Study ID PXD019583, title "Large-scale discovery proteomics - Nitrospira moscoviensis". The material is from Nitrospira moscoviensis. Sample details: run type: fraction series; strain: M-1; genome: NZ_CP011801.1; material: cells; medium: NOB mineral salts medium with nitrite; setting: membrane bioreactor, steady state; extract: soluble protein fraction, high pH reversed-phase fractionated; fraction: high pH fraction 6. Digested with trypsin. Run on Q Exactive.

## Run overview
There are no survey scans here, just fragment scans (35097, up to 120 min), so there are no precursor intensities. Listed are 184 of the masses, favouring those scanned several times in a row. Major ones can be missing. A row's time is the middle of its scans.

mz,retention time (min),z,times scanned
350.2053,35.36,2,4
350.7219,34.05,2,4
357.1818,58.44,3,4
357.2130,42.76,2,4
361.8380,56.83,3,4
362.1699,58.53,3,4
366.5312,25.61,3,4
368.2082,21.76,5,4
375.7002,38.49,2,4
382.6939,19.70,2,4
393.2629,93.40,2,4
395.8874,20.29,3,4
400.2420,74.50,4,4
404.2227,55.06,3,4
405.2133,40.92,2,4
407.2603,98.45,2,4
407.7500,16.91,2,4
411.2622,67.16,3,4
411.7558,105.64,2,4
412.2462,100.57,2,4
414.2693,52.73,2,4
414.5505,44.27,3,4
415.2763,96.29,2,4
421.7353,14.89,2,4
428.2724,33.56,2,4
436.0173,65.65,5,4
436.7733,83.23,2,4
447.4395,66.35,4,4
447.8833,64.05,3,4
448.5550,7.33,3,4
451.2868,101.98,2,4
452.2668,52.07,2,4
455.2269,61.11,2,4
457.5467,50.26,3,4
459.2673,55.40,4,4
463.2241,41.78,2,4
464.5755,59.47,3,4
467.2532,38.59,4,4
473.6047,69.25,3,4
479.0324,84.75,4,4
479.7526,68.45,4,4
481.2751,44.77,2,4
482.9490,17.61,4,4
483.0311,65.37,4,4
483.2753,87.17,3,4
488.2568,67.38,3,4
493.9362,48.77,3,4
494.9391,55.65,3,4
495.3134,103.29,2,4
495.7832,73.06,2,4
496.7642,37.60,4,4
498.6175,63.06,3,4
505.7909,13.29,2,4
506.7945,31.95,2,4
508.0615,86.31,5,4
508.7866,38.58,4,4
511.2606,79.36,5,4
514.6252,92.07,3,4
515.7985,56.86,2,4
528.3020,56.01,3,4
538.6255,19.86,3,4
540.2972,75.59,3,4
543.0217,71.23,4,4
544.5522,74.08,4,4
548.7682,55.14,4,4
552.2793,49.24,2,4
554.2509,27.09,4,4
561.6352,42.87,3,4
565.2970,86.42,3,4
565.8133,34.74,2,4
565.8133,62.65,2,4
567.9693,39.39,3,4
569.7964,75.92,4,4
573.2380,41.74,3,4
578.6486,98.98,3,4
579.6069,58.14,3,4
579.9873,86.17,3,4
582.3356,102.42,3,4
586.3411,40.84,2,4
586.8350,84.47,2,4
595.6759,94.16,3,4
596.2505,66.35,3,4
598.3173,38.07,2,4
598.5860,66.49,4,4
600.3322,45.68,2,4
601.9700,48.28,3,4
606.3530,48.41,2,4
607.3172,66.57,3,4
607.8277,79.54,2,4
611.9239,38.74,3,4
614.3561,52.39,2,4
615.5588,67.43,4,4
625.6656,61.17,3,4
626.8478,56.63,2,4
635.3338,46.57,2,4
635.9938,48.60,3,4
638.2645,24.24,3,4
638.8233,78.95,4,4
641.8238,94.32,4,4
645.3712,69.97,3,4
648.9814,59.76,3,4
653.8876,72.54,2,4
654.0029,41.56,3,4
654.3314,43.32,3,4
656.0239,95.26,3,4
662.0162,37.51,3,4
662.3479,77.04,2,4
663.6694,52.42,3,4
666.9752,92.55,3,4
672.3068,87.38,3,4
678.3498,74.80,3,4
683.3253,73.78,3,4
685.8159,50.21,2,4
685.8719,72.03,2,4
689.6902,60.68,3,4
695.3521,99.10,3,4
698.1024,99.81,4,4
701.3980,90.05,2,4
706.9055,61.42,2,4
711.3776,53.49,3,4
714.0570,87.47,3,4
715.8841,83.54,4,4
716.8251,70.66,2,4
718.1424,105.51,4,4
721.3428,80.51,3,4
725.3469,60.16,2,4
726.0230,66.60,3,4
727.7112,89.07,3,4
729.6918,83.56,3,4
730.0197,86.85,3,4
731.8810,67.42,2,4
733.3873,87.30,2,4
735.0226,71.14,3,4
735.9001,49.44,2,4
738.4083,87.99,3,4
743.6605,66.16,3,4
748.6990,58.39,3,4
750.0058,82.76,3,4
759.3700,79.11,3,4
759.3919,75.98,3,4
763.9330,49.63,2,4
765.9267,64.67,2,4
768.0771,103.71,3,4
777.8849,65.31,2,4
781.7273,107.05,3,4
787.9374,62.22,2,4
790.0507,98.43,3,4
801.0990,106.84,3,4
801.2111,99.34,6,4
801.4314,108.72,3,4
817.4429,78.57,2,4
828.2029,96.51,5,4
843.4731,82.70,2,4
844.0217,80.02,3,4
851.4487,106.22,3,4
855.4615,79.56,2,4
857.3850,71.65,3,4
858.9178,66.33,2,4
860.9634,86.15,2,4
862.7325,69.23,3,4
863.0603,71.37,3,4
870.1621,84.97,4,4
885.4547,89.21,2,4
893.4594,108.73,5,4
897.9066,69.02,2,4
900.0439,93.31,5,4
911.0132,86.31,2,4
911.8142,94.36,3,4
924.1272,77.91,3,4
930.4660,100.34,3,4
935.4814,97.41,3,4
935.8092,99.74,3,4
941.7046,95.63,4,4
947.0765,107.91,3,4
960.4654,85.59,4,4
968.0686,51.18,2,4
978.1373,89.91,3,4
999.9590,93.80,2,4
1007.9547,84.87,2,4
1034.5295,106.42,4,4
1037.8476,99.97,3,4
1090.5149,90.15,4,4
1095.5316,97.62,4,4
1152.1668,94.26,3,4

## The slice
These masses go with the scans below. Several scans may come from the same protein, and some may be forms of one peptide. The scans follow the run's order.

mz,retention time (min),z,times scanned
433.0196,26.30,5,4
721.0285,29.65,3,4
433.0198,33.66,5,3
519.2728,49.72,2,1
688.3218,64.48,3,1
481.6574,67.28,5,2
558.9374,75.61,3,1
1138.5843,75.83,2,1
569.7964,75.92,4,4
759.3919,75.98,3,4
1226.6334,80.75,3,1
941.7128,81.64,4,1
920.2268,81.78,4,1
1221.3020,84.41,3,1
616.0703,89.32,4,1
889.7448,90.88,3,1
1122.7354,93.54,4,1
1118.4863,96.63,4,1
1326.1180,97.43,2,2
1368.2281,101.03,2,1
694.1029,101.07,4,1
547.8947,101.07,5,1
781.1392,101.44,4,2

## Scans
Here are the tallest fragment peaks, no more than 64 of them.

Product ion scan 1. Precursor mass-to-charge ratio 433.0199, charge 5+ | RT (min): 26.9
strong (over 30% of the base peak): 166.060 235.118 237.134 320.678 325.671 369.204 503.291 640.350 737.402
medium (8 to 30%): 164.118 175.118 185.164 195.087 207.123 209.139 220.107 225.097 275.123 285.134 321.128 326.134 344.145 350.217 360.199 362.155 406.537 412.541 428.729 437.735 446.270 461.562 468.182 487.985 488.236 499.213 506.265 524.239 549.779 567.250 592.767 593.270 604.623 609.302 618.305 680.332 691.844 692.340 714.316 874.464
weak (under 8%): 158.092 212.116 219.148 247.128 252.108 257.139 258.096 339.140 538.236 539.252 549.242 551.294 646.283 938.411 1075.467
Marked peaks:
y(1): 175.118
y(4): 446.270
y(5): 503.291
y(6): 640.350
y(6)^2: 320.678
y(7): 737.402
y(7)^2: 369.204
y(8): 874.464
y(8)^2: 437.735
y(9)^2: 506.265
y(10)^2: 549.779
y(11)^2: 618.305
y(11)^3: 412.541
y(12)^2: 691.844
y(12)^3: 461.562
y(17)^3: 604.623
b(3): 350.217
b(6): 551.294
b(7): 680.332
y(1)-NH3: 158.092
y(7)-H2O^2: 360.199
y(8)-H2O^2: 428.729
y(11)-H2O^2: 609.302
a(2): 185.164
int(HG): 195.087
int(HP-CO): 207.123
int(VH-CO): 209.139
int(HS): 225.097
int(HP): 235.118
int(VH): 237.134
int(HH-CO): 247.128
int(HGG): 252.108
int(FH-CO): 257.139
int(HH): 275.123
int(FH): 285.134
int(HGGS): 339.140
int(HSH-H2O): 344.145
int(HSH): 362.155
int(HSHH): 499.213
y(12)^2 M+1: 692.340
Ranking:
- LVHGGSEVFHSHHPHGGTIR (prob. 99%)
Source protein: Plastocyanin-like domain-containing protein (NITMOv2_3660, A0A0K2GHG0)

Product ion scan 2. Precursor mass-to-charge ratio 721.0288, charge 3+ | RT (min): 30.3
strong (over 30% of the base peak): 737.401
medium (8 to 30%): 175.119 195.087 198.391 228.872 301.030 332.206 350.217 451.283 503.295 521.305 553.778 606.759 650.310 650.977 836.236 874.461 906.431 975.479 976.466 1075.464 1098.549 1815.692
Same neutral mass as scan 1, in a different charge state, but 3 min later. Recurring here: that scan's b(3), y(1), y(5), y(7) and y(8).
Marked peaks:
y(1): 175.119
y(5): 503.295
y(7): 737.401
y(8): 874.461
y(10): 1098.549
y(17)^2: 906.431
y(18)^3: 650.310
b(3): 350.217
b(3)-H2O: 332.206
int(HG): 195.087
Ranking:
- LVHGGSEVFHSHHPHGGTIR (prob. 90%)
Source protein: Plastocyanin-like domain-containing protein (NITMOv2_3660, A0A0K2GHG0)

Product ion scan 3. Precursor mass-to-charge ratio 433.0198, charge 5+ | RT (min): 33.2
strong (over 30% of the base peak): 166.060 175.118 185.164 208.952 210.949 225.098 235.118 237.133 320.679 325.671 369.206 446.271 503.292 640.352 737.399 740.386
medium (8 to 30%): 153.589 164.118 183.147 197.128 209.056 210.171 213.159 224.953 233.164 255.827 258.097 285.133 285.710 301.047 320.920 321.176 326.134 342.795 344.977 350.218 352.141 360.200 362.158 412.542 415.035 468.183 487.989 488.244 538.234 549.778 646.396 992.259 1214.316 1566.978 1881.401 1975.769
Same precursor as scan 1, but 6 min later. Recurring here: that scan's y(4), y(5), y(6), y(6)^2, y(7), y(7)^2, y(10)^2 and y(11)^3.
Marked peaks:
y(1): 175.118
y(4): 446.271
y(5): 503.292
y(6): 640.352
y(6)^2: 320.679
y(7): 737.399
y(7)^2: 369.206
y(10)^2: 549.778
y(11)^3: 412.542
b(2): 213.159
b(3): 350.218
y(7)-H2O^2: 360.200
a(2): 185.164
int(HSH): 362.158
Ranking:
- LVHGGSEVFHSHHPHGGTIR (prob. 90%)
Source protein: Plastocyanin-like domain-containing protein (NITMOv2_3660, A0A0K2GHG0)

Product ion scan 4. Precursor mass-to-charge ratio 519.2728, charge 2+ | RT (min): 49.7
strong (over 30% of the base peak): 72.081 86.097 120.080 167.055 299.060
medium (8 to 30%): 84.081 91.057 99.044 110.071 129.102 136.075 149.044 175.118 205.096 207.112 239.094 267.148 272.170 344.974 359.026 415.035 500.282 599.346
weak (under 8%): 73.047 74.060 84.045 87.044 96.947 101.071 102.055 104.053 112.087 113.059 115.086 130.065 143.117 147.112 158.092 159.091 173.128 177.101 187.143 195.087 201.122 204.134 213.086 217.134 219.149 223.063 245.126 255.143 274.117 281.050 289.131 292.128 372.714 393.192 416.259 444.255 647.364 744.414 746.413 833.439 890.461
Marked peaks:
y(1): 175.118
y(2): 272.170
y(4): 500.282
y(5): 599.346
y(6): 746.413
y(7): 833.439
y(8): 890.461
b(2): 205.096
b(3): 292.128
y(1)-NH3: 158.092
y(2)-NH3: 255.143
b(3)-H2O: 274.117
a(2): 177.101
V immonium: 72.081
E-H2O immonium: 84.045
E immonium: 102.055
R-NH3 immonium: 112.087
F immonium: 120.080
Ranking:
- FGSFVVEPR (prob. 99%)
Source protein: Plastocyanin-like domain-containing protein (NITMOv2_3660, A0A0K2GHG0)

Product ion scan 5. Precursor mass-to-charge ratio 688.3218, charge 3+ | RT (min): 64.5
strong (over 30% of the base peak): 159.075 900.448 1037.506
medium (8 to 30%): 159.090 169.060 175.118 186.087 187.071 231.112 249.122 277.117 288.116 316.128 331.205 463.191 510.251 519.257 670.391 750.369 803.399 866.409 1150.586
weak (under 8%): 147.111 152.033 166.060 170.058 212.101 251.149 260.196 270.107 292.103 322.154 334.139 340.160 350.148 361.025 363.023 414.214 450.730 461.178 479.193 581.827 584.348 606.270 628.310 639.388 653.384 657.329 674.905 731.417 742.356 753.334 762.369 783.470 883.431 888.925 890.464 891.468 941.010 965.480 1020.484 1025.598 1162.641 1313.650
Marked peaks:
y(1): 175.118
y(3): 331.205
y(7): 803.399
y(8): 900.448
y(8)^2: 450.730
y(9): 1037.506
y(9)^2: 519.257
y(10): 1150.586
y(11): 1313.650
y(11)^2: 657.329
y(12)^2: 750.369
b(2): 159.075
b(3): 288.116
y(8)-NH3: 883.431
y(9)-NH3: 1020.484
y(9)-H2O^2: 510.251
b(3)-H2O: 270.107
int(GE-H2O): 169.060
int(GE): 187.071
int(PN): 212.101
int(EF-CO): 249.122
int(IH): 251.149
int(EF): 277.117
int(EW): 316.128
int(WY-CO): 322.154
int(GEF): 334.139
int(WY): 350.148
int(YIH): 414.214
int(EWY-H2O): 461.178
int(FEW): 463.191
int(EWY): 479.193
W immonium: 159.090
Ranking:
- TGEFEWYIHPNTQEGVR (prob. 99%)
Source protein: Plastocyanin-like domain-containing protein (NITMOv2_3660, A0A0K2GHG0)

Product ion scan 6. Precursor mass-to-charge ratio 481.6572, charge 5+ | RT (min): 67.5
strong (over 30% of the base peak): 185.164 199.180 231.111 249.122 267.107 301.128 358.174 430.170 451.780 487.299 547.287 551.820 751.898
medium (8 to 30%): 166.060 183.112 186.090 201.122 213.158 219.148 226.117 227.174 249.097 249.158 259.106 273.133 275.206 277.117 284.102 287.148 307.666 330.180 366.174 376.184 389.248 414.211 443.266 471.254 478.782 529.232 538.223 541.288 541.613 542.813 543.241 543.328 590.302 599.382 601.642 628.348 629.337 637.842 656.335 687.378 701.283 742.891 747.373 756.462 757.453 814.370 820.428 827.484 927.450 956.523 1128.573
Marked peaks:
y(2): 275.206
y(3): 389.248
y(5): 599.382
y(7)^2: 451.780
y(8)^2: 487.299
y(9)^2: 551.820
y(11)^2: 637.842
y(12)^2: 687.378
y(13)^2: 751.898
y(14)^2: 820.428
y(14)^3: 547.287
y(15)^3: 601.642
b(2): 277.117
b(3): 376.184
y(7)-NH3^2: 443.266
y(8)-NH3^2: 478.782
y(9)-H2O^2: 542.813
y(13)-H2O^2: 742.891
b(2)-H2O: 259.106
b(3)-H2O: 358.174
b(4)-H2O: 471.254
a(2): 249.122
int(VL-CO): 185.164
int(LI-CO): 199.180
int(VL): 213.158
int(LI): 227.174
int(HE-H2O): 249.097
int(HE): 267.107
int(YH-CO): 273.133
int(YH): 301.128
int(HEV): 366.174
int(IYH): 414.211
int(YHE): 430.170
Ranking:
- EFVLIYHEVGDEAFRPLNKK (prob. 99%)
Source protein: Plastocyanin-like domain-containing protein (NITMOv2_3660, A0A0K2GHG0)

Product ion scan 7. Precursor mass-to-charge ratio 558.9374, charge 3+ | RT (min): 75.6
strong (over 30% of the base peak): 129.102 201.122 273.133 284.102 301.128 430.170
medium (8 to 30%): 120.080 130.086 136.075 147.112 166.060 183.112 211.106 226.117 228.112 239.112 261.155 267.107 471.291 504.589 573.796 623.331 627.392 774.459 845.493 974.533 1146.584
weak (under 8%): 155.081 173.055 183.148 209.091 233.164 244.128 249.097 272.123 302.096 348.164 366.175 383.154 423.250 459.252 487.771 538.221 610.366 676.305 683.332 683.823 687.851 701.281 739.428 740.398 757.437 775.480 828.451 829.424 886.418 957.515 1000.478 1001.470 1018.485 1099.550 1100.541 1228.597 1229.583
Marked peaks:
y(1): 147.112
y(2): 261.155
y(4): 471.291
y(5): 627.392
y(6): 774.459
y(7): 845.493
y(7)^2: 423.250
y(8): 974.533
y(8)^2: 487.771
y(10): 1146.584
y(10)^2: 573.796
y(11)^2: 623.331
y(12)^2: 687.851
y(13)^3: 504.589
b(2): 301.128
b(3): 430.170
b(6): 701.281
y(1)-H2O: 129.102
y(1)-NH3: 130.086
y(2)-NH3: 244.128
y(5)-NH3: 610.366
y(6)-NH3: 757.437
y(8)-NH3: 957.515
a(2): 273.133
int(GD): 173.055
int(HE-CO): 239.112
int(HE-H2O): 249.097
int(HE): 267.107
int(VGD): 272.123
int(GDE): 302.096
int(HEV-H2O): 348.164
int(HEV): 366.175
F immonium: 120.080
Y immonium: 136.075
Ranking:
- YHEVGDEAFRPLNK (prob. 90%)
Source protein: Plastocyanin-like domain-containing protein (NITMOv2_3660, A0A0K2GHG0)

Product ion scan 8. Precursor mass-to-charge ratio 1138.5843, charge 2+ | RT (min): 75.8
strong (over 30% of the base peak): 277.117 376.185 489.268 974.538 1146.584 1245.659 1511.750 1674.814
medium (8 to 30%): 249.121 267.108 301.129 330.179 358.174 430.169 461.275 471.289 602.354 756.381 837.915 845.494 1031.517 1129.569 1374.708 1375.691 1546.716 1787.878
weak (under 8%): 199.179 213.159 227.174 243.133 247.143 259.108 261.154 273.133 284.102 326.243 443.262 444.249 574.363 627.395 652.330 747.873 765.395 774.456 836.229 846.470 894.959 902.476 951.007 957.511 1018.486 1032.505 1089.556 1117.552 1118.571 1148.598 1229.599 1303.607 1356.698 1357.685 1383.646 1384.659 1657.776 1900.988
Relative to scan 6, the neutral mass is about 128.10 Da lighter. The peaks in common include scan 6's b(2) and b(3). Shifted by that mass, divided by the ion's charge: scan 6's y(3) to 261.154 (y(2) here), y(5) to 471.289 (y(4) here), y(14)^2 to 756.381 (y(13)^2 here).
Marked peaks:
y(2): 261.154
y(4): 471.289
y(5): 627.395
y(6): 774.456
y(7): 845.494
y(8): 974.538
y(9): 1089.556
y(10): 1146.584
y(11): 1245.659
y(12): 1374.708
y(13): 1511.750
y(13)^2: 756.381
y(14): 1674.814
y(14)^2: 837.915
y(15): 1787.878
y(16): 1900.988
y(16)^2: 951.007
b(2): 277.117
b(3): 376.185
b(4): 489.268
b(5): 602.354
b(7): 902.476
b(8): 1031.517
y(8)-NH3: 957.511
y(12)-H2O: 1356.698
y(12)-NH3: 1357.685
y(13)-NH3^2: 747.873
y(14)-NH3: 1657.776
b(2)-H2O: 259.108
b(3)-H2O: 358.174
a(2): 249.121
a(4): 461.275
precursor-H2O^2: 1129.569
int(LI-CO): 199.179
int(VL): 213.159
int(LI): 227.174
int(FV): 247.143
int(HE): 267.108
int(YH-CO): 273.133
int(YH): 301.129
int(VLI): 326.243
int(YHE): 430.169
Ranking:
- EFVLIYHEVGDEAFRPLNK (prob. 99%)
Source protein: Plastocyanin-like domain-containing protein (NITMOv2_3660, A0A0K2GHG0)

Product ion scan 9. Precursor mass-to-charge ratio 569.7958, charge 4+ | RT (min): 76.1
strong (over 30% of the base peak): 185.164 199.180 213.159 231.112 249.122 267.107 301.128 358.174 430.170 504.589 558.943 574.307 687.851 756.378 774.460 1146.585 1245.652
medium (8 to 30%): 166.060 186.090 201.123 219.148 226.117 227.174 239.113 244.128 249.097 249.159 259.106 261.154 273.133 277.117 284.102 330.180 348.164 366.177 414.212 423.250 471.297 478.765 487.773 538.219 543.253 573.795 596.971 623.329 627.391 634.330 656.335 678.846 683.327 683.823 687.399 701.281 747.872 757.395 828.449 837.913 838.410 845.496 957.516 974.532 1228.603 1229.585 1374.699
The same neutral mass as scan 8, in a different charge state and at about the same time. Recurring here: scan 8's y(6), y(7), y(8), y(10), y(11), y(12), y(13)^2 and y(14)^2.
Marked peaks:
y(2): 261.154
y(5): 627.391
y(6): 774.460
y(7): 845.496
y(7)^2: 423.250
y(8): 974.532
y(8)^2: 487.773
y(10): 1146.585
y(10)^2: 573.795
y(11): 1245.652
y(11)^2: 623.329
y(12): 1374.699
y(12)^2: 687.851
y(13)^2: 756.378
y(13)^3: 504.589
y(14)^2: 837.913
y(14)^3: 558.943
y(16)^3: 634.330
b(2): 277.117
y(2)-NH3: 244.128
y(8)-NH3: 957.516
y(8)-H2O^2: 478.765
y(12)-H2O^2: 678.846
y(13)-NH3^2: 747.872
b(2)-H2O: 259.106
b(3)-H2O: 358.174
a(2): 249.122
int(VL-CO): 185.164
int(LI-CO): 199.180
int(VL): 213.159
int(LI): 227.174
int(HE-CO): 239.113
int(HE-H2O): 249.097
int(HE): 267.107
int(YH-CO): 273.133
int(YH): 301.128
int(HEV-H2O): 348.164
int(HEV): 366.177
int(IYH): 414.212
int(YHE): 430.170
int(IYHE): 543.253
y(14)^2 M+1: 838.410
Ranking:
- EFVLIYHEVGDEAFRPLNK (prob. 99%)
Source protein: Plastocyanin-like domain-containing protein (NITMOv2_3660, A0A0K2GHG0)

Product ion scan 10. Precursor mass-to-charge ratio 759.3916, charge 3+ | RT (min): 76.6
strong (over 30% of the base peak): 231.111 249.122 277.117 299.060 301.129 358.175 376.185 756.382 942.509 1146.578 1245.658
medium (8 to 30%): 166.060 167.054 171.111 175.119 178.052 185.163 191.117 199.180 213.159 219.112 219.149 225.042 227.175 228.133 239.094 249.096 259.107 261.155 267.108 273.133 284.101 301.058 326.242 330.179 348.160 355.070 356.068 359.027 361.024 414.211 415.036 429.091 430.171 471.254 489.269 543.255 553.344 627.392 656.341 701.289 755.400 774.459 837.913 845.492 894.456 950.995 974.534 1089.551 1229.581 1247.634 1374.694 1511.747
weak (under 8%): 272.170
The same neutral mass as scan 8, at another charge. Recurring here: that scan's y(9), y(10), y(11), y(12), y(13), y(13)^2, y(14)^2 and y(16)^2.
Marked peaks:
y(2): 261.155
y(5): 627.392
y(6): 774.459
y(7): 845.492
y(8): 974.534
y(9): 1089.551
y(10): 1146.578
y(11): 1245.658
y(12): 1374.694
y(13): 1511.747
y(13)^2: 756.382
y(14)^2: 837.913
y(15)^2: 894.456
y(16)^2: 950.995
b(2): 277.117
b(3): 376.185
b(4): 489.269
b(2)-H2O: 259.107
b(3)-H2O: 358.175
b(4)-H2O: 471.254
a(2): 249.122
int(VL-CO): 185.163
int(AF-CO): 191.117
int(LI-CO): 199.180
int(VL): 213.159
int(AF): 219.112
int(LI): 227.175
int(LN): 228.133
int(HE-H2O): 249.096
int(HE): 267.108
int(YH-CO): 273.133
int(YH): 301.129
int(VLI): 326.242
int(IYH): 414.211
int(YHE): 430.171
int(IYHE): 543.255
Ranking:
- EFVLIYHEVGDEAFRPLNK (prob. 99%)
Source protein: Plastocyanin-like domain-containing protein (NITMOv2_3660, A0A0K2GHG0)

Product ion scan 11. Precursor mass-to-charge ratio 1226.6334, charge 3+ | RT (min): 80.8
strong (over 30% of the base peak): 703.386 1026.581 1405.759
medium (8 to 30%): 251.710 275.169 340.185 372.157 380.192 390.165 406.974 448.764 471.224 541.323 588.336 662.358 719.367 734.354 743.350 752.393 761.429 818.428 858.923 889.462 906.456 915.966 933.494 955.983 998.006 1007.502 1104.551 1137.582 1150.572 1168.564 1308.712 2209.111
Marked peaks:
y(3): 275.169
y(6): 588.336
y(10): 1026.581
y(13): 1308.712
y(14): 1405.759
y(14)^2: 703.386
b(3): 390.165
b(10): 1168.564
b(15)^2: 858.923
y(19)-NH3^2: 915.966
b(3)-H2O: 372.157
b(4)-H2O: 471.224
b(10)-H2O: 1150.572
b(13)-H2O^2: 743.350
b(16)-H2O^2: 906.456
b(17)-H2O^2: 955.983
int(PIE): 340.185
int(PPGQ): 380.192
int(PHTVNI): 662.358
Ranking:
- ELM(+15.99)VQVHDTVPHTVNIVTAGNPPGQPIEVALEAGK isolated at M+1 (prob. 60%)
- none of these (prob. 40%)
Source protein: Plastocyanin-like domain-containing protein (NITMOv2_3660, A0A0K2GHG0), if the peptide is right

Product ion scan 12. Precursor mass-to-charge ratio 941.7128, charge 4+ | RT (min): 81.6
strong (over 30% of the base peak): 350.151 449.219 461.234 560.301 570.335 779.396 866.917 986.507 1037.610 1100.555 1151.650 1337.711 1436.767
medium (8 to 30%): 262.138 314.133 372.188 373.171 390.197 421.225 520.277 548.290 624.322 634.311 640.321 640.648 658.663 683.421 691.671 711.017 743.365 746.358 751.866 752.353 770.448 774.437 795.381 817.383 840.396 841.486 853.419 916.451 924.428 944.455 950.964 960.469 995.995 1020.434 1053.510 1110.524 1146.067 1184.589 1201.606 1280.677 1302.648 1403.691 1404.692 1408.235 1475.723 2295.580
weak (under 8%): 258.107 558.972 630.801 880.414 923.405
Marked peaks:
y(2): 262.138
y(3): 390.197
y(4): 461.234
y(5): 560.301
y(7): 774.437
y(9): 986.507
y(10): 1100.555
y(11): 1201.606
y(12): 1302.648
y(13): 1403.691
b(15)^2: 751.866
b(16)^2: 817.383
b(17)^2: 866.917
b(18)^2: 916.451
b(19)^3: 640.321
y(3)-H2O: 372.188
y(3)-NH3: 373.171
y(11)-NH3: 1184.589
b(19)-H2O^2: 950.964
int(PDT): 314.133
y(13) M+1: 1404.692
Ranking:
- LEGGEDVSLHIHGSAMVVSATGAAATTTNPDTIVAQDK (prob. 90%)
Source protein: Plastocyanin-like domain-containing protein (NITMOv2_3660, A0A0K2GHG0)

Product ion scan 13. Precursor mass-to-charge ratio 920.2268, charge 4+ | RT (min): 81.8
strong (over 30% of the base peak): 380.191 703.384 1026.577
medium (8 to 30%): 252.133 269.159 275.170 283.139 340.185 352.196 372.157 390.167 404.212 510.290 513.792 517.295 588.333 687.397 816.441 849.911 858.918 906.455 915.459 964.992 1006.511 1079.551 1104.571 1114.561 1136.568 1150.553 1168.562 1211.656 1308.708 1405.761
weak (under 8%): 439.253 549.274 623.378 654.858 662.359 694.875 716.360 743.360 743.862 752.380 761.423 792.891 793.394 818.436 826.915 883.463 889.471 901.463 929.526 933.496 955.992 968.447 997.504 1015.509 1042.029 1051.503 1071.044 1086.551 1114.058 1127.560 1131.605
Marked peaks:
y(3): 275.170
y(4): 404.212
y(5): 517.295
y(6): 588.333
y(7): 687.397
y(8): 816.441
y(9): 929.526
y(10): 1026.577
y(10)^2: 513.792
y(12): 1211.656
y(13): 1308.708
y(13)^2: 654.858
y(14): 1405.761
y(14)^2: 703.384
b(3): 390.167
b(6): 716.360
b(8): 968.447
b(10): 1168.562
b(15)^2: 858.918
b(16)^2: 915.459
b(17)^2: 964.992
b(18)^2: 1015.509
b(20)^2: 1079.551
b(21)^2: 1136.568
b(28)^3: 997.504
y(14)-NH3^2: 694.875
b(3)-H2O: 372.157
b(10)-H2O: 1150.553
b(13)-H2O^2: 743.360
b(14)-H2O^2: 792.891
b(15)-H2O^2: 849.911
b(16)-H2O^2: 906.455
b(17)-H2O^2: 955.992
b(18)-H2O^2: 1006.511
b(19)-H2O^2: 1042.029
b(21)-H2O^2: 1127.560
int(PPG): 252.133
int(PGQ): 283.139
int(PIE): 340.185
int(PPGQ): 380.191
int(PIEV): 439.253
int(PIEVA): 510.290
int(PHTVN): 549.274
int(PHTVNI): 662.359
b(13)-H2O^2 M+1: 743.862
b(14)-H2O^2 M+1: 793.394
Ranking:
- ELM(+15.99)VQVHDTVPHTVNIVTAGNPPGQPIEVALEAGK isolated at M+1 (prob. 90%)
Source protein: Plastocyanin-like domain-containing protein (NITMOv2_3660, A0A0K2GHG0)

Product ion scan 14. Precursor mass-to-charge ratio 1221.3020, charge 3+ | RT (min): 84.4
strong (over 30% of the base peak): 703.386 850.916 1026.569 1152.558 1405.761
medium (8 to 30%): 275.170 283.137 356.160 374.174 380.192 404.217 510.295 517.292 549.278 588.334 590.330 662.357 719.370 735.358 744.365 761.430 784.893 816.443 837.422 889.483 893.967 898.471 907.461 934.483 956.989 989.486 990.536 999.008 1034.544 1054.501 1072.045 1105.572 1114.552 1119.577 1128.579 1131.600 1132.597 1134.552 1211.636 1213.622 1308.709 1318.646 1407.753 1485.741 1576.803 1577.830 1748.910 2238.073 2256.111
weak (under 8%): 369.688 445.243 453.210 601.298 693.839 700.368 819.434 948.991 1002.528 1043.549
Marked peaks:
y(3): 275.170
y(4): 404.217
y(5): 517.292
y(6): 588.334
y(8): 816.443
y(10): 1026.569
y(12): 1211.636
y(13): 1308.709
y(14): 1405.761
y(14)^2: 703.386
y(16): 1576.803
y(18): 1748.910
b(3): 374.174
b(5): 601.298
b(6): 700.368
b(7): 837.422
b(10): 1152.558
b(12)^2: 693.839
b(13)^2: 744.365
b(15)^2: 850.916
b(16)^2: 907.461
b(17)^2: 956.989
b(21): 2256.111
b(21)^2: 1128.579
b(3)-H2O: 356.160
b(10)-H2O: 1134.552
b(13)-H2O^2: 735.358
b(14)-H2O^2: 784.893
b(16)-H2O^2: 898.471
b(18)-NH3^2: 999.008
b(19)-NH3^2: 1034.544
b(21)-H2O^2: 1119.577
int(PGQ): 283.137
int(PPGQ): 380.192
int(VHDT): 453.210
int(PHTVN): 549.278
int(PPGQPI): 590.330
int(PHTVNI): 662.357
Ranking:
- ELMVQVHDTVPHTVNIVTAGNPPGQPIEVALEAGK isolated at M+1 (prob. 90%)
Source protein: Plastocyanin-like domain-containing protein (NITMOv2_3660, A0A0K2GHG0)

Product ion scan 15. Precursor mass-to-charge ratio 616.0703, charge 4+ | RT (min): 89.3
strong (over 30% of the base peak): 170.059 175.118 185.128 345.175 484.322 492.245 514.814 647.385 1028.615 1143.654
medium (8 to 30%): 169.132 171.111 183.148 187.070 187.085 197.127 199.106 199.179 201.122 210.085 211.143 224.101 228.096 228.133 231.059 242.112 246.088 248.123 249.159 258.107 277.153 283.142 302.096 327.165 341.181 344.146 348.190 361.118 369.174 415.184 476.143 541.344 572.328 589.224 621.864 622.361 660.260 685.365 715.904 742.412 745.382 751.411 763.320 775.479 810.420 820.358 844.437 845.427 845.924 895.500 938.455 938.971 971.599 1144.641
Marked peaks:
y(1): 175.118
y(4): 484.322
y(5): 647.385
y(6): 775.479
y(8): 971.599
y(9): 1028.615
y(9)^2: 514.814
y(10): 1143.654
y(10)^2: 572.328
y(11)^2: 621.864
y(13)^2: 715.904
b(2): 185.128
b(4): 415.184
b(6): 660.260
y(14)-H2O^2: 742.412
int(IDD): 344.146
int(DMN): 361.118
int(VN(+0.98)GP): 369.174
int(DDMN): 476.143
y(11)^2 M+1: 622.361
Ranking:
- AIDDMNLWATSVN(+0.98)GPVKYPVIR isolated at M+1 (prob. 90%)
Source protein: Plastocyanin-like domain-containing protein (NITMOv2_3660, A0A0K2GHG0)

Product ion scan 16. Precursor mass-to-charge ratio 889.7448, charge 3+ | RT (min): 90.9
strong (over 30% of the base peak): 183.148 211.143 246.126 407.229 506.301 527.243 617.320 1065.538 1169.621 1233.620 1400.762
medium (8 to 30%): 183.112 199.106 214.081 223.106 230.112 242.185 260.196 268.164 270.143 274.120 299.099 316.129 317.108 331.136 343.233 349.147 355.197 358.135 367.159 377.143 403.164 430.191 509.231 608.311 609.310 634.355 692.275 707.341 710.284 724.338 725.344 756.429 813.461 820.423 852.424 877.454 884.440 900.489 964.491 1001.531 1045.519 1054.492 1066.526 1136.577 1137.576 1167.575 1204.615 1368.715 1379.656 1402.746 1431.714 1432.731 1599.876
Marked peaks:
y(2): 260.196
y(3): 407.229
y(4): 506.301
y(5): 634.355
y(6): 820.423
y(7): 877.454
y(8): 964.491
y(9): 1065.538
y(10): 1136.577
y(11): 1233.620
y(11)^2: 617.320
y(13): 1431.714
b(6): 710.284
y(2)-H2O: 242.185
y(3)-CH4SO: 343.233
y(7)-CH4SO: 813.461
y(8)-CH4SO: 900.489
y(9)-CH4SO: 1001.531
y(11)-CH4SO: 1169.621
y(11)-H2O^2: 608.311
b(3)-H2O: 214.081
b(4)-H2O: 377.143
b(6)-H2O: 692.275
int(PLG): 268.164
int(TPA): 270.143
int(GSGD): 317.108
int(SGW): 331.136
int(PLGS): 355.197
int(PLGSGD): 527.243
y(10) M+1: 1137.576
Ranking:
- GSSYWEPLGSGDPTPATSGWQVM(+15.99)IK (prob. 99%)
Source protein: Plastocyanin-like domain-containing protein (NITMOv2_3660, A0A0K2GHG0)

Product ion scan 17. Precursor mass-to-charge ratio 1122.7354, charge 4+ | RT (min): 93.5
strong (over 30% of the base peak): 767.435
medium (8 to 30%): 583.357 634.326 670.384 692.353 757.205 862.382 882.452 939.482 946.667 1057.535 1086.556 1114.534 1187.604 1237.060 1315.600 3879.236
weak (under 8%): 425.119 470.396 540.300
Marked peaks:
y(5): 583.357
y(6): 670.384
y(7): 767.435
y(8): 882.452
y(9): 939.482
y(10): 1086.556
y(11): 1187.604
Ranking:
- SEPFGINNM(+15.99)HVQHEYFGFEDESMGYSSYTFGDPSPTIPR isolated at M+2 (prob. 25%)
- SEPFGINNMHVQHEYFGFEDESM(+15.99)GYSSYTFGDPSPTIPR isolated at M+2 (prob. 25%)
- none of these (prob. 50%)
Too few site-determining ions to place the modification firmly.
Source protein: Plastocyanin-like domain-containing protein (NITMOv2_3660, A0A0K2GHG0), if the peptide is right

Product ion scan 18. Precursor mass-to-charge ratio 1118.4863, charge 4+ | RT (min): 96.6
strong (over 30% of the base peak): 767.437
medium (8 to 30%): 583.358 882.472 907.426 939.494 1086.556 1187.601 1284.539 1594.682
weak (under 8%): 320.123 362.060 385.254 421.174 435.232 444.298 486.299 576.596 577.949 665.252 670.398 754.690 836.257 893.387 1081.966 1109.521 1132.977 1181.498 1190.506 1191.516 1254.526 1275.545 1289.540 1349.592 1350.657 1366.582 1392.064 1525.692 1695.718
Marked peaks:
y(3): 385.254
y(4): 486.299
y(5): 583.358
y(6): 670.398
y(7): 767.437
y(8): 882.472
y(9): 939.494
y(10): 1086.556
y(11): 1187.601
y(12): 1350.657
b(21)^2: 1254.526
b(24)^2: 1392.064
b(20)-NH3^2: 1181.498
b(22)-NH3^2: 1289.540
int(FGD): 320.123
Ranking:
- SEPFGINNMHVQHEYFGFEDESMGYSSYTFGDPSPTIPR isolated at M+1 (prob. 85%)
- none of these (prob. 15%)
Source protein: Plastocyanin-like domain-containing protein (NITMOv2_3660, A0A0K2GHG0)

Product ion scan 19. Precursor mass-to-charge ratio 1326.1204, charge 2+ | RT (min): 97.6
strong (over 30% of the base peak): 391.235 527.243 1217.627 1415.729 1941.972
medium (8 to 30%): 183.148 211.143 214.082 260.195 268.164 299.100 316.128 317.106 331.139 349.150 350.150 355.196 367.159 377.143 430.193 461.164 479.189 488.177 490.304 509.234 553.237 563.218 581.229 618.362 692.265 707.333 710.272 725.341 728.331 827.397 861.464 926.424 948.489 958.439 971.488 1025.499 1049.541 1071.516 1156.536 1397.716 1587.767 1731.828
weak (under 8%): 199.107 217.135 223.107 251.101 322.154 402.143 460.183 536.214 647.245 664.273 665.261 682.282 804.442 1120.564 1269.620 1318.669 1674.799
Relative to scan 16, the neutral mass is about 15.99 Da lighter. The peaks in common include scan 16's b(6) and y(2). Shifted by that mass: scan 16's y(3) to 391.235, y(4) to 490.304, y(5) to 618.362, y(6) to 804.442, y(7) to 861.464.
Marked peaks:
y(2): 260.195
y(3): 391.235
y(4): 490.304
y(5): 618.362
y(6): 804.442
y(7): 861.464
y(8): 948.489
y(9): 1049.541
y(10): 1120.564
y(11): 1217.627
y(12): 1318.669
y(13): 1415.729
y(15): 1587.767
y(16): 1674.799
y(17): 1731.828
y(19): 1941.972
y(19)^2: 971.488
b(5): 581.229
b(6): 710.272
y(13)-H2O: 1397.716
b(3)-H2O: 214.082
b(4)-H2O: 377.143
b(5)-H2O: 563.218
b(6)-H2O: 692.265
a(5): 553.237
a(6): 682.282
int(PL-CO): 183.148
int(PT): 199.107
int(PL): 211.143
int(SY-CO): 223.107
int(SY): 251.101
int(PLG): 268.164
int(WE): 316.128
int(GSGD): 317.106
int(YW-CO): 322.154
int(SGW): 331.139
int(YW): 350.150
int(PLGS): 355.196
int(YWE): 479.189
int(PLGSGD): 527.243
Ranking:
- GSSYWEPLGSGDPTPATSGWQVMIK (prob. 99%)
Source protein: Plastocyanin-like domain-containing protein (NITMOv2_3660, A0A0K2GHG0)

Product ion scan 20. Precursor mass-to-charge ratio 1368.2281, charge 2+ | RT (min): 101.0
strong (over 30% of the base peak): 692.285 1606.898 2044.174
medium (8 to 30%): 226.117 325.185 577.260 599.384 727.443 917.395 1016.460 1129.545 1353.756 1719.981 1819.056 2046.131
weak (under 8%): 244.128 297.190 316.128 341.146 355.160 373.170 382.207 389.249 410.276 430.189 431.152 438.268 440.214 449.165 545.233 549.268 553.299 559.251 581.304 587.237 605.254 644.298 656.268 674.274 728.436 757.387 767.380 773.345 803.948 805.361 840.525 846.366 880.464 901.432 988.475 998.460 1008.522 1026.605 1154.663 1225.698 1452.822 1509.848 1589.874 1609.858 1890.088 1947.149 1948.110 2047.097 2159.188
Marked peaks:
y(3): 389.249
y(5): 599.384
y(6): 727.443
y(7): 840.525
y(8): 1026.605
y(9): 1154.663
y(10): 1225.698
y(11): 1353.756
y(12): 1452.822
y(13): 1509.848
y(14): 1606.898
y(14)^2: 803.948
y(15): 1719.981
y(16): 1819.056
y(17): 1890.088
y(19): 2044.174
y(20): 2159.188
b(2): 244.128
b(3): 373.170
b(4): 430.189
b(5): 577.260
b(6): 692.285
b(8): 846.366
b(9): 917.395
b(10): 1016.460
b(11): 1129.545
y(14)-NH3: 1589.874
b(2)-H2O: 226.117
b(3)-H2O: 355.160
b(5)-H2O: 559.251
b(6)-H2O: 674.274
b(10)-H2O: 998.460
a(5): 549.268
a(10): 988.475
int(PGAV): 325.185
int(DPGA): 341.146
int(PGVQ): 382.207
int(PGAVI): 438.268
int(EGFD): 449.165
int(PGVQAQ): 581.304
Ranking:
- DKEGFDPGAVIPGVQAQWIQPLTIR (prob. 99%)
Source protein: Plastocyanin-like domain-containing protein (NITMOv2_3660, A0A0K2GHG0)

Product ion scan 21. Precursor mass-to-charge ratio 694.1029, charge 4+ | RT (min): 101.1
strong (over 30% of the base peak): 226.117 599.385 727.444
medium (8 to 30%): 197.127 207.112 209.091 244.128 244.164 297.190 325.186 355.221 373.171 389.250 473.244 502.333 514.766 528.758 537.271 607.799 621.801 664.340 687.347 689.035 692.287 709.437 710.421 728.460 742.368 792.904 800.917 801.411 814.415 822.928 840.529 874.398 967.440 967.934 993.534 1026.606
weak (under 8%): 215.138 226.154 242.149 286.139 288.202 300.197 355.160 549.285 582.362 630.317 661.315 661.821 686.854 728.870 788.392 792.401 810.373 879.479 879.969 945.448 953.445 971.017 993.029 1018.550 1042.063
Marked peaks: no ion series assigned
Ranking: no peptide assigned

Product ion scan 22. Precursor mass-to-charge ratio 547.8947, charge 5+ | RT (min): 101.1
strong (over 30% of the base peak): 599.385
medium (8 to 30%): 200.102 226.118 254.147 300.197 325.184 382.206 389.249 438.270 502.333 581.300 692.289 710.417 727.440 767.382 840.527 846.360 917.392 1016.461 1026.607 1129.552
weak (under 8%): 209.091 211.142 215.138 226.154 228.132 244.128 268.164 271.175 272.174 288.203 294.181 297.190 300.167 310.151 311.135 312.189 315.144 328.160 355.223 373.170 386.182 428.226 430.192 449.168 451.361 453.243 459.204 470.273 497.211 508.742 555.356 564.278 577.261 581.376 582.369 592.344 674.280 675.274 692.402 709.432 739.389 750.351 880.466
The same neutral mass as scan 20, in a different charge state and at about the same time. Shared peaks include that scan's b(9), b(10), b(11), y(3), y(5), y(6), y(7) and y(8).
Marked peaks:
y(2): 288.203
y(3): 389.249
y(4): 502.333
y(5): 599.385
y(5)^2: 300.197
y(6): 727.440
y(7): 840.527
y(8): 1026.607
b(2): 244.128
b(3): 373.170
b(4): 430.192
b(5): 577.261
b(6): 692.289
b(8): 846.360
b(9): 917.392
b(9)^2: 459.204
b(10): 1016.461
b(10)^2: 508.742
b(11): 1129.552
y(2)-NH3: 271.175
y(5)-H2O: 581.376
y(6)-H2O: 709.432
y(6)-NH3: 710.417
y(6)-H2O^2: 355.223
b(2)-H2O: 226.118
b(6)-H2O: 674.280
int(QA): 200.102
int(IP): 211.142
int(LT): 215.138
int(VQ): 228.132
int(PGV): 254.147
int(IPG): 268.164
int(WI-CO): 272.174
int(PLT-H2O): 294.181
int(WI): 300.167
int(PLT): 312.189
int(QW): 315.144
int(PGAV): 325.184
int(QAQ): 328.160
int(PGVQ): 382.206
int(AQW): 386.182
int(QWI): 428.226
int(PGAVI): 438.270
int(EGFD): 449.168
int(PGVQA): 453.243
int(PGVQAQ): 581.300
Ranking:
- DKEGFDPGAVIPGVQAQWIQPLTIR (prob. 99%)
Source protein: Plastocyanin-like domain-containing protein (NITMOv2_3660, A0A0K2GHG0)

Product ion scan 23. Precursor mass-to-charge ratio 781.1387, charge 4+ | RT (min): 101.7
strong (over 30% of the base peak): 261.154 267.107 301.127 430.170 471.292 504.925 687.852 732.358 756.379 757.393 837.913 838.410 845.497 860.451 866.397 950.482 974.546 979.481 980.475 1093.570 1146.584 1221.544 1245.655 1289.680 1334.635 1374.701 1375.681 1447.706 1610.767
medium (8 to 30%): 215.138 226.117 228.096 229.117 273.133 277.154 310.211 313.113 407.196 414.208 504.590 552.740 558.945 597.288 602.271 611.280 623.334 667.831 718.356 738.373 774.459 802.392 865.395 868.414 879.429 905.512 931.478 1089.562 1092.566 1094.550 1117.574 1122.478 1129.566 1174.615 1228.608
Relative to scan 9, this peptide measures about 845.37 Da heavier. The peaks in common include that scan's y(11), y(11)^2, y(12), y(12)^2, y(13)^2, y(13)^3, y(14)^2 and y(14)^3. Moved by the same mass: scan 9's b(2) to 1122.478 (b(10) here).
Marked peaks:
y(2): 261.154
y(4): 471.292
y(6): 774.459
y(7): 845.497
y(8): 974.546
y(9): 1089.562
y(10): 1146.584
y(11): 1245.655
y(11)^2: 623.334
y(12): 1374.701
y(12)^2: 687.852
y(13)^2: 756.379
y(13)^3: 504.590
y(14)^2: 837.913
y(14)^3: 558.945
y(21)^3: 860.451
b(10): 1122.478
b(11): 1221.544
b(11)^2: 611.280
b(12): 1334.635
b(12)^2: 667.831
b(13): 1447.706
b(14): 1610.767
y(10)-NH3: 1129.566
y(11)-NH3: 1228.608
b(4)-H2O: 313.113
b(10)-H2O^2: 552.740
b(11)-H2O^2: 602.271
b(17)-H2O^2: 979.481
int(EV): 229.117
int(HE): 267.107
int(YH-CO): 273.133
int(IY): 277.154
int(YH): 301.127
int(YHE): 430.170
y(13)^3 M+1: 504.925
y(14)^2 M+1: 838.410
Ranking:
- N(+0.98)GTGPDFREFVLIYHEVGDEAFRPLNK (prob. 90%)
Source protein: Plastocyanin-like domain-containing protein (NITMOv2_3660, A0A0K2GHG0)

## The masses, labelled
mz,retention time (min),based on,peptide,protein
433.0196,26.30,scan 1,LVHGGSEVFHSHHPHGGTIR,Plastocyanin-like domain-containing protein (A0A0K2GHG0)
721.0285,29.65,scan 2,LVHGGSEVFHSHHPHGGTIR,Plastocyanin-like domain-containing protein (A0A0K2GHG0)
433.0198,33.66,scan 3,LVHGGSEVFHSHHPHGGTIR,Plastocyanin-like domain-containing protein (A0A0K2GHG0)
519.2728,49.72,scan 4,FGSFVVEPR,Plastocyanin-like domain-containing protein (A0A0K2GHG0)
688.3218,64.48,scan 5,TGEFEWYIHPNTQEGVR,Plastocyanin-like domain-containing protein (A0A0K2GHG0)
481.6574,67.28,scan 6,EFVLIYHEVGDEAFRPLNKK,Plastocyanin-like domain-containing protein (A0A0K2GHG0)
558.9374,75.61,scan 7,YHEVGDEAFRPLNK,Plastocyanin-like domain-containing protein (A0A0K2GHG0)
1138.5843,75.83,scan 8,EFVLIYHEVGDEAFRPLNK,Plastocyanin-like domain-containing protein (A0A0K2GHG0)
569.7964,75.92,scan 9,EFVLIYHEVGDEAFRPLNK,Plastocyanin-like domain-containing protein (A0A0K2GHG0)
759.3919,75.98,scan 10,EFVLIYHEVGDEAFRPLNK,Plastocyanin-like domain-containing protein (A0A0K2GHG0)
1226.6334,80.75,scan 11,ELM(+15.99)VQVHDTVPHTVNIVTAGNPPGQPIEVALEAGK isolated at M+1 (uncertain),"Plastocyanin-like domain-containing protein (A0A0K2GHG0), if the peptide is right"
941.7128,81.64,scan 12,LEGGEDVSLHIHGSAMVVSATGAAATTTNPDTIVAQDK,Plastocyanin-like domain-containing protein (A0A0K2GHG0)
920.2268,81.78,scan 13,ELM(+15.99)VQVHDTVPHTVNIVTAGNPPGQPIEVALEAGK isolated at M+1,Plastocyanin-like domain-containing protein (A0A0K2GHG0)
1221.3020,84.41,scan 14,ELMVQVHDTVPHTVNIVTAGNPPGQPIEVALEAGK isolated at M+1,Plastocyanin-like domain-containing protein (A0A0K2GHG0)
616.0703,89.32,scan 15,AIDDMNLWATSVN(+0.98)GPVKYPVIR isolated at M+1,Plastocyanin-like domain-containing protein (A0A0K2GHG0)
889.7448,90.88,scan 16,GSSYWEPLGSGDPTPATSGWQVM(+15.99)IK,Plastocyanin-like domain-containing protein (A0A0K2GHG0)
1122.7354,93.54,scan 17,SEPFGINNM(+15.99)HVQHEYFGFEDESMGYSSYTFGDPSPTIPR isolated at M+2 (only a guess),"Plastocyanin-like domain-containing protein (A0A0K2GHG0), if the peptide is right"
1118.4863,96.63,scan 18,SEPFGINNMHVQHEYFGFEDESMGYSSYTFGDPSPTIPR isolated at M+1,Plastocyanin-like domain-containing protein (A0A0K2GHG0)
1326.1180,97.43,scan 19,GSSYWEPLGSGDPTPATSGWQVMIK,Plastocyanin-like domain-containing protein (A0A0K2GHG0)
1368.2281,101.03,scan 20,DKEGFDPGAVIPGVQAQWIQPLTIR,Plastocyanin-like domain-containing protein (A0A0K2GHG0)
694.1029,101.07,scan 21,unassigned,-
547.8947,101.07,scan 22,DKEGFDPGAVIPGVQAQWIQPLTIR,Plastocyanin-like domain-containing protein (A0A0K2GHG0)
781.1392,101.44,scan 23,N(+0.98)GTGPDFREFVLIYHEVGDEAFRPLNK,Plastocyanin-like domain-containing protein (A0A0K2GHG0)

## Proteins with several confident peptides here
- Scans 1, 2, 3, 4, 5, 6, 7, 8, 9, 10, 12, 13, 14, 15, 16, 18, 19, 20, 22 and 23: 13 peptides of Plastocyanin-like domain-containing protein (NITMOv2_3660, A0A0K2GHG0). These scans cover residues 185-209, 224-278, 295-356, 381-419, 430-449, 456-477 and 1006-1040 of its 1614 residues. Scans 11 and 17 may belong here too.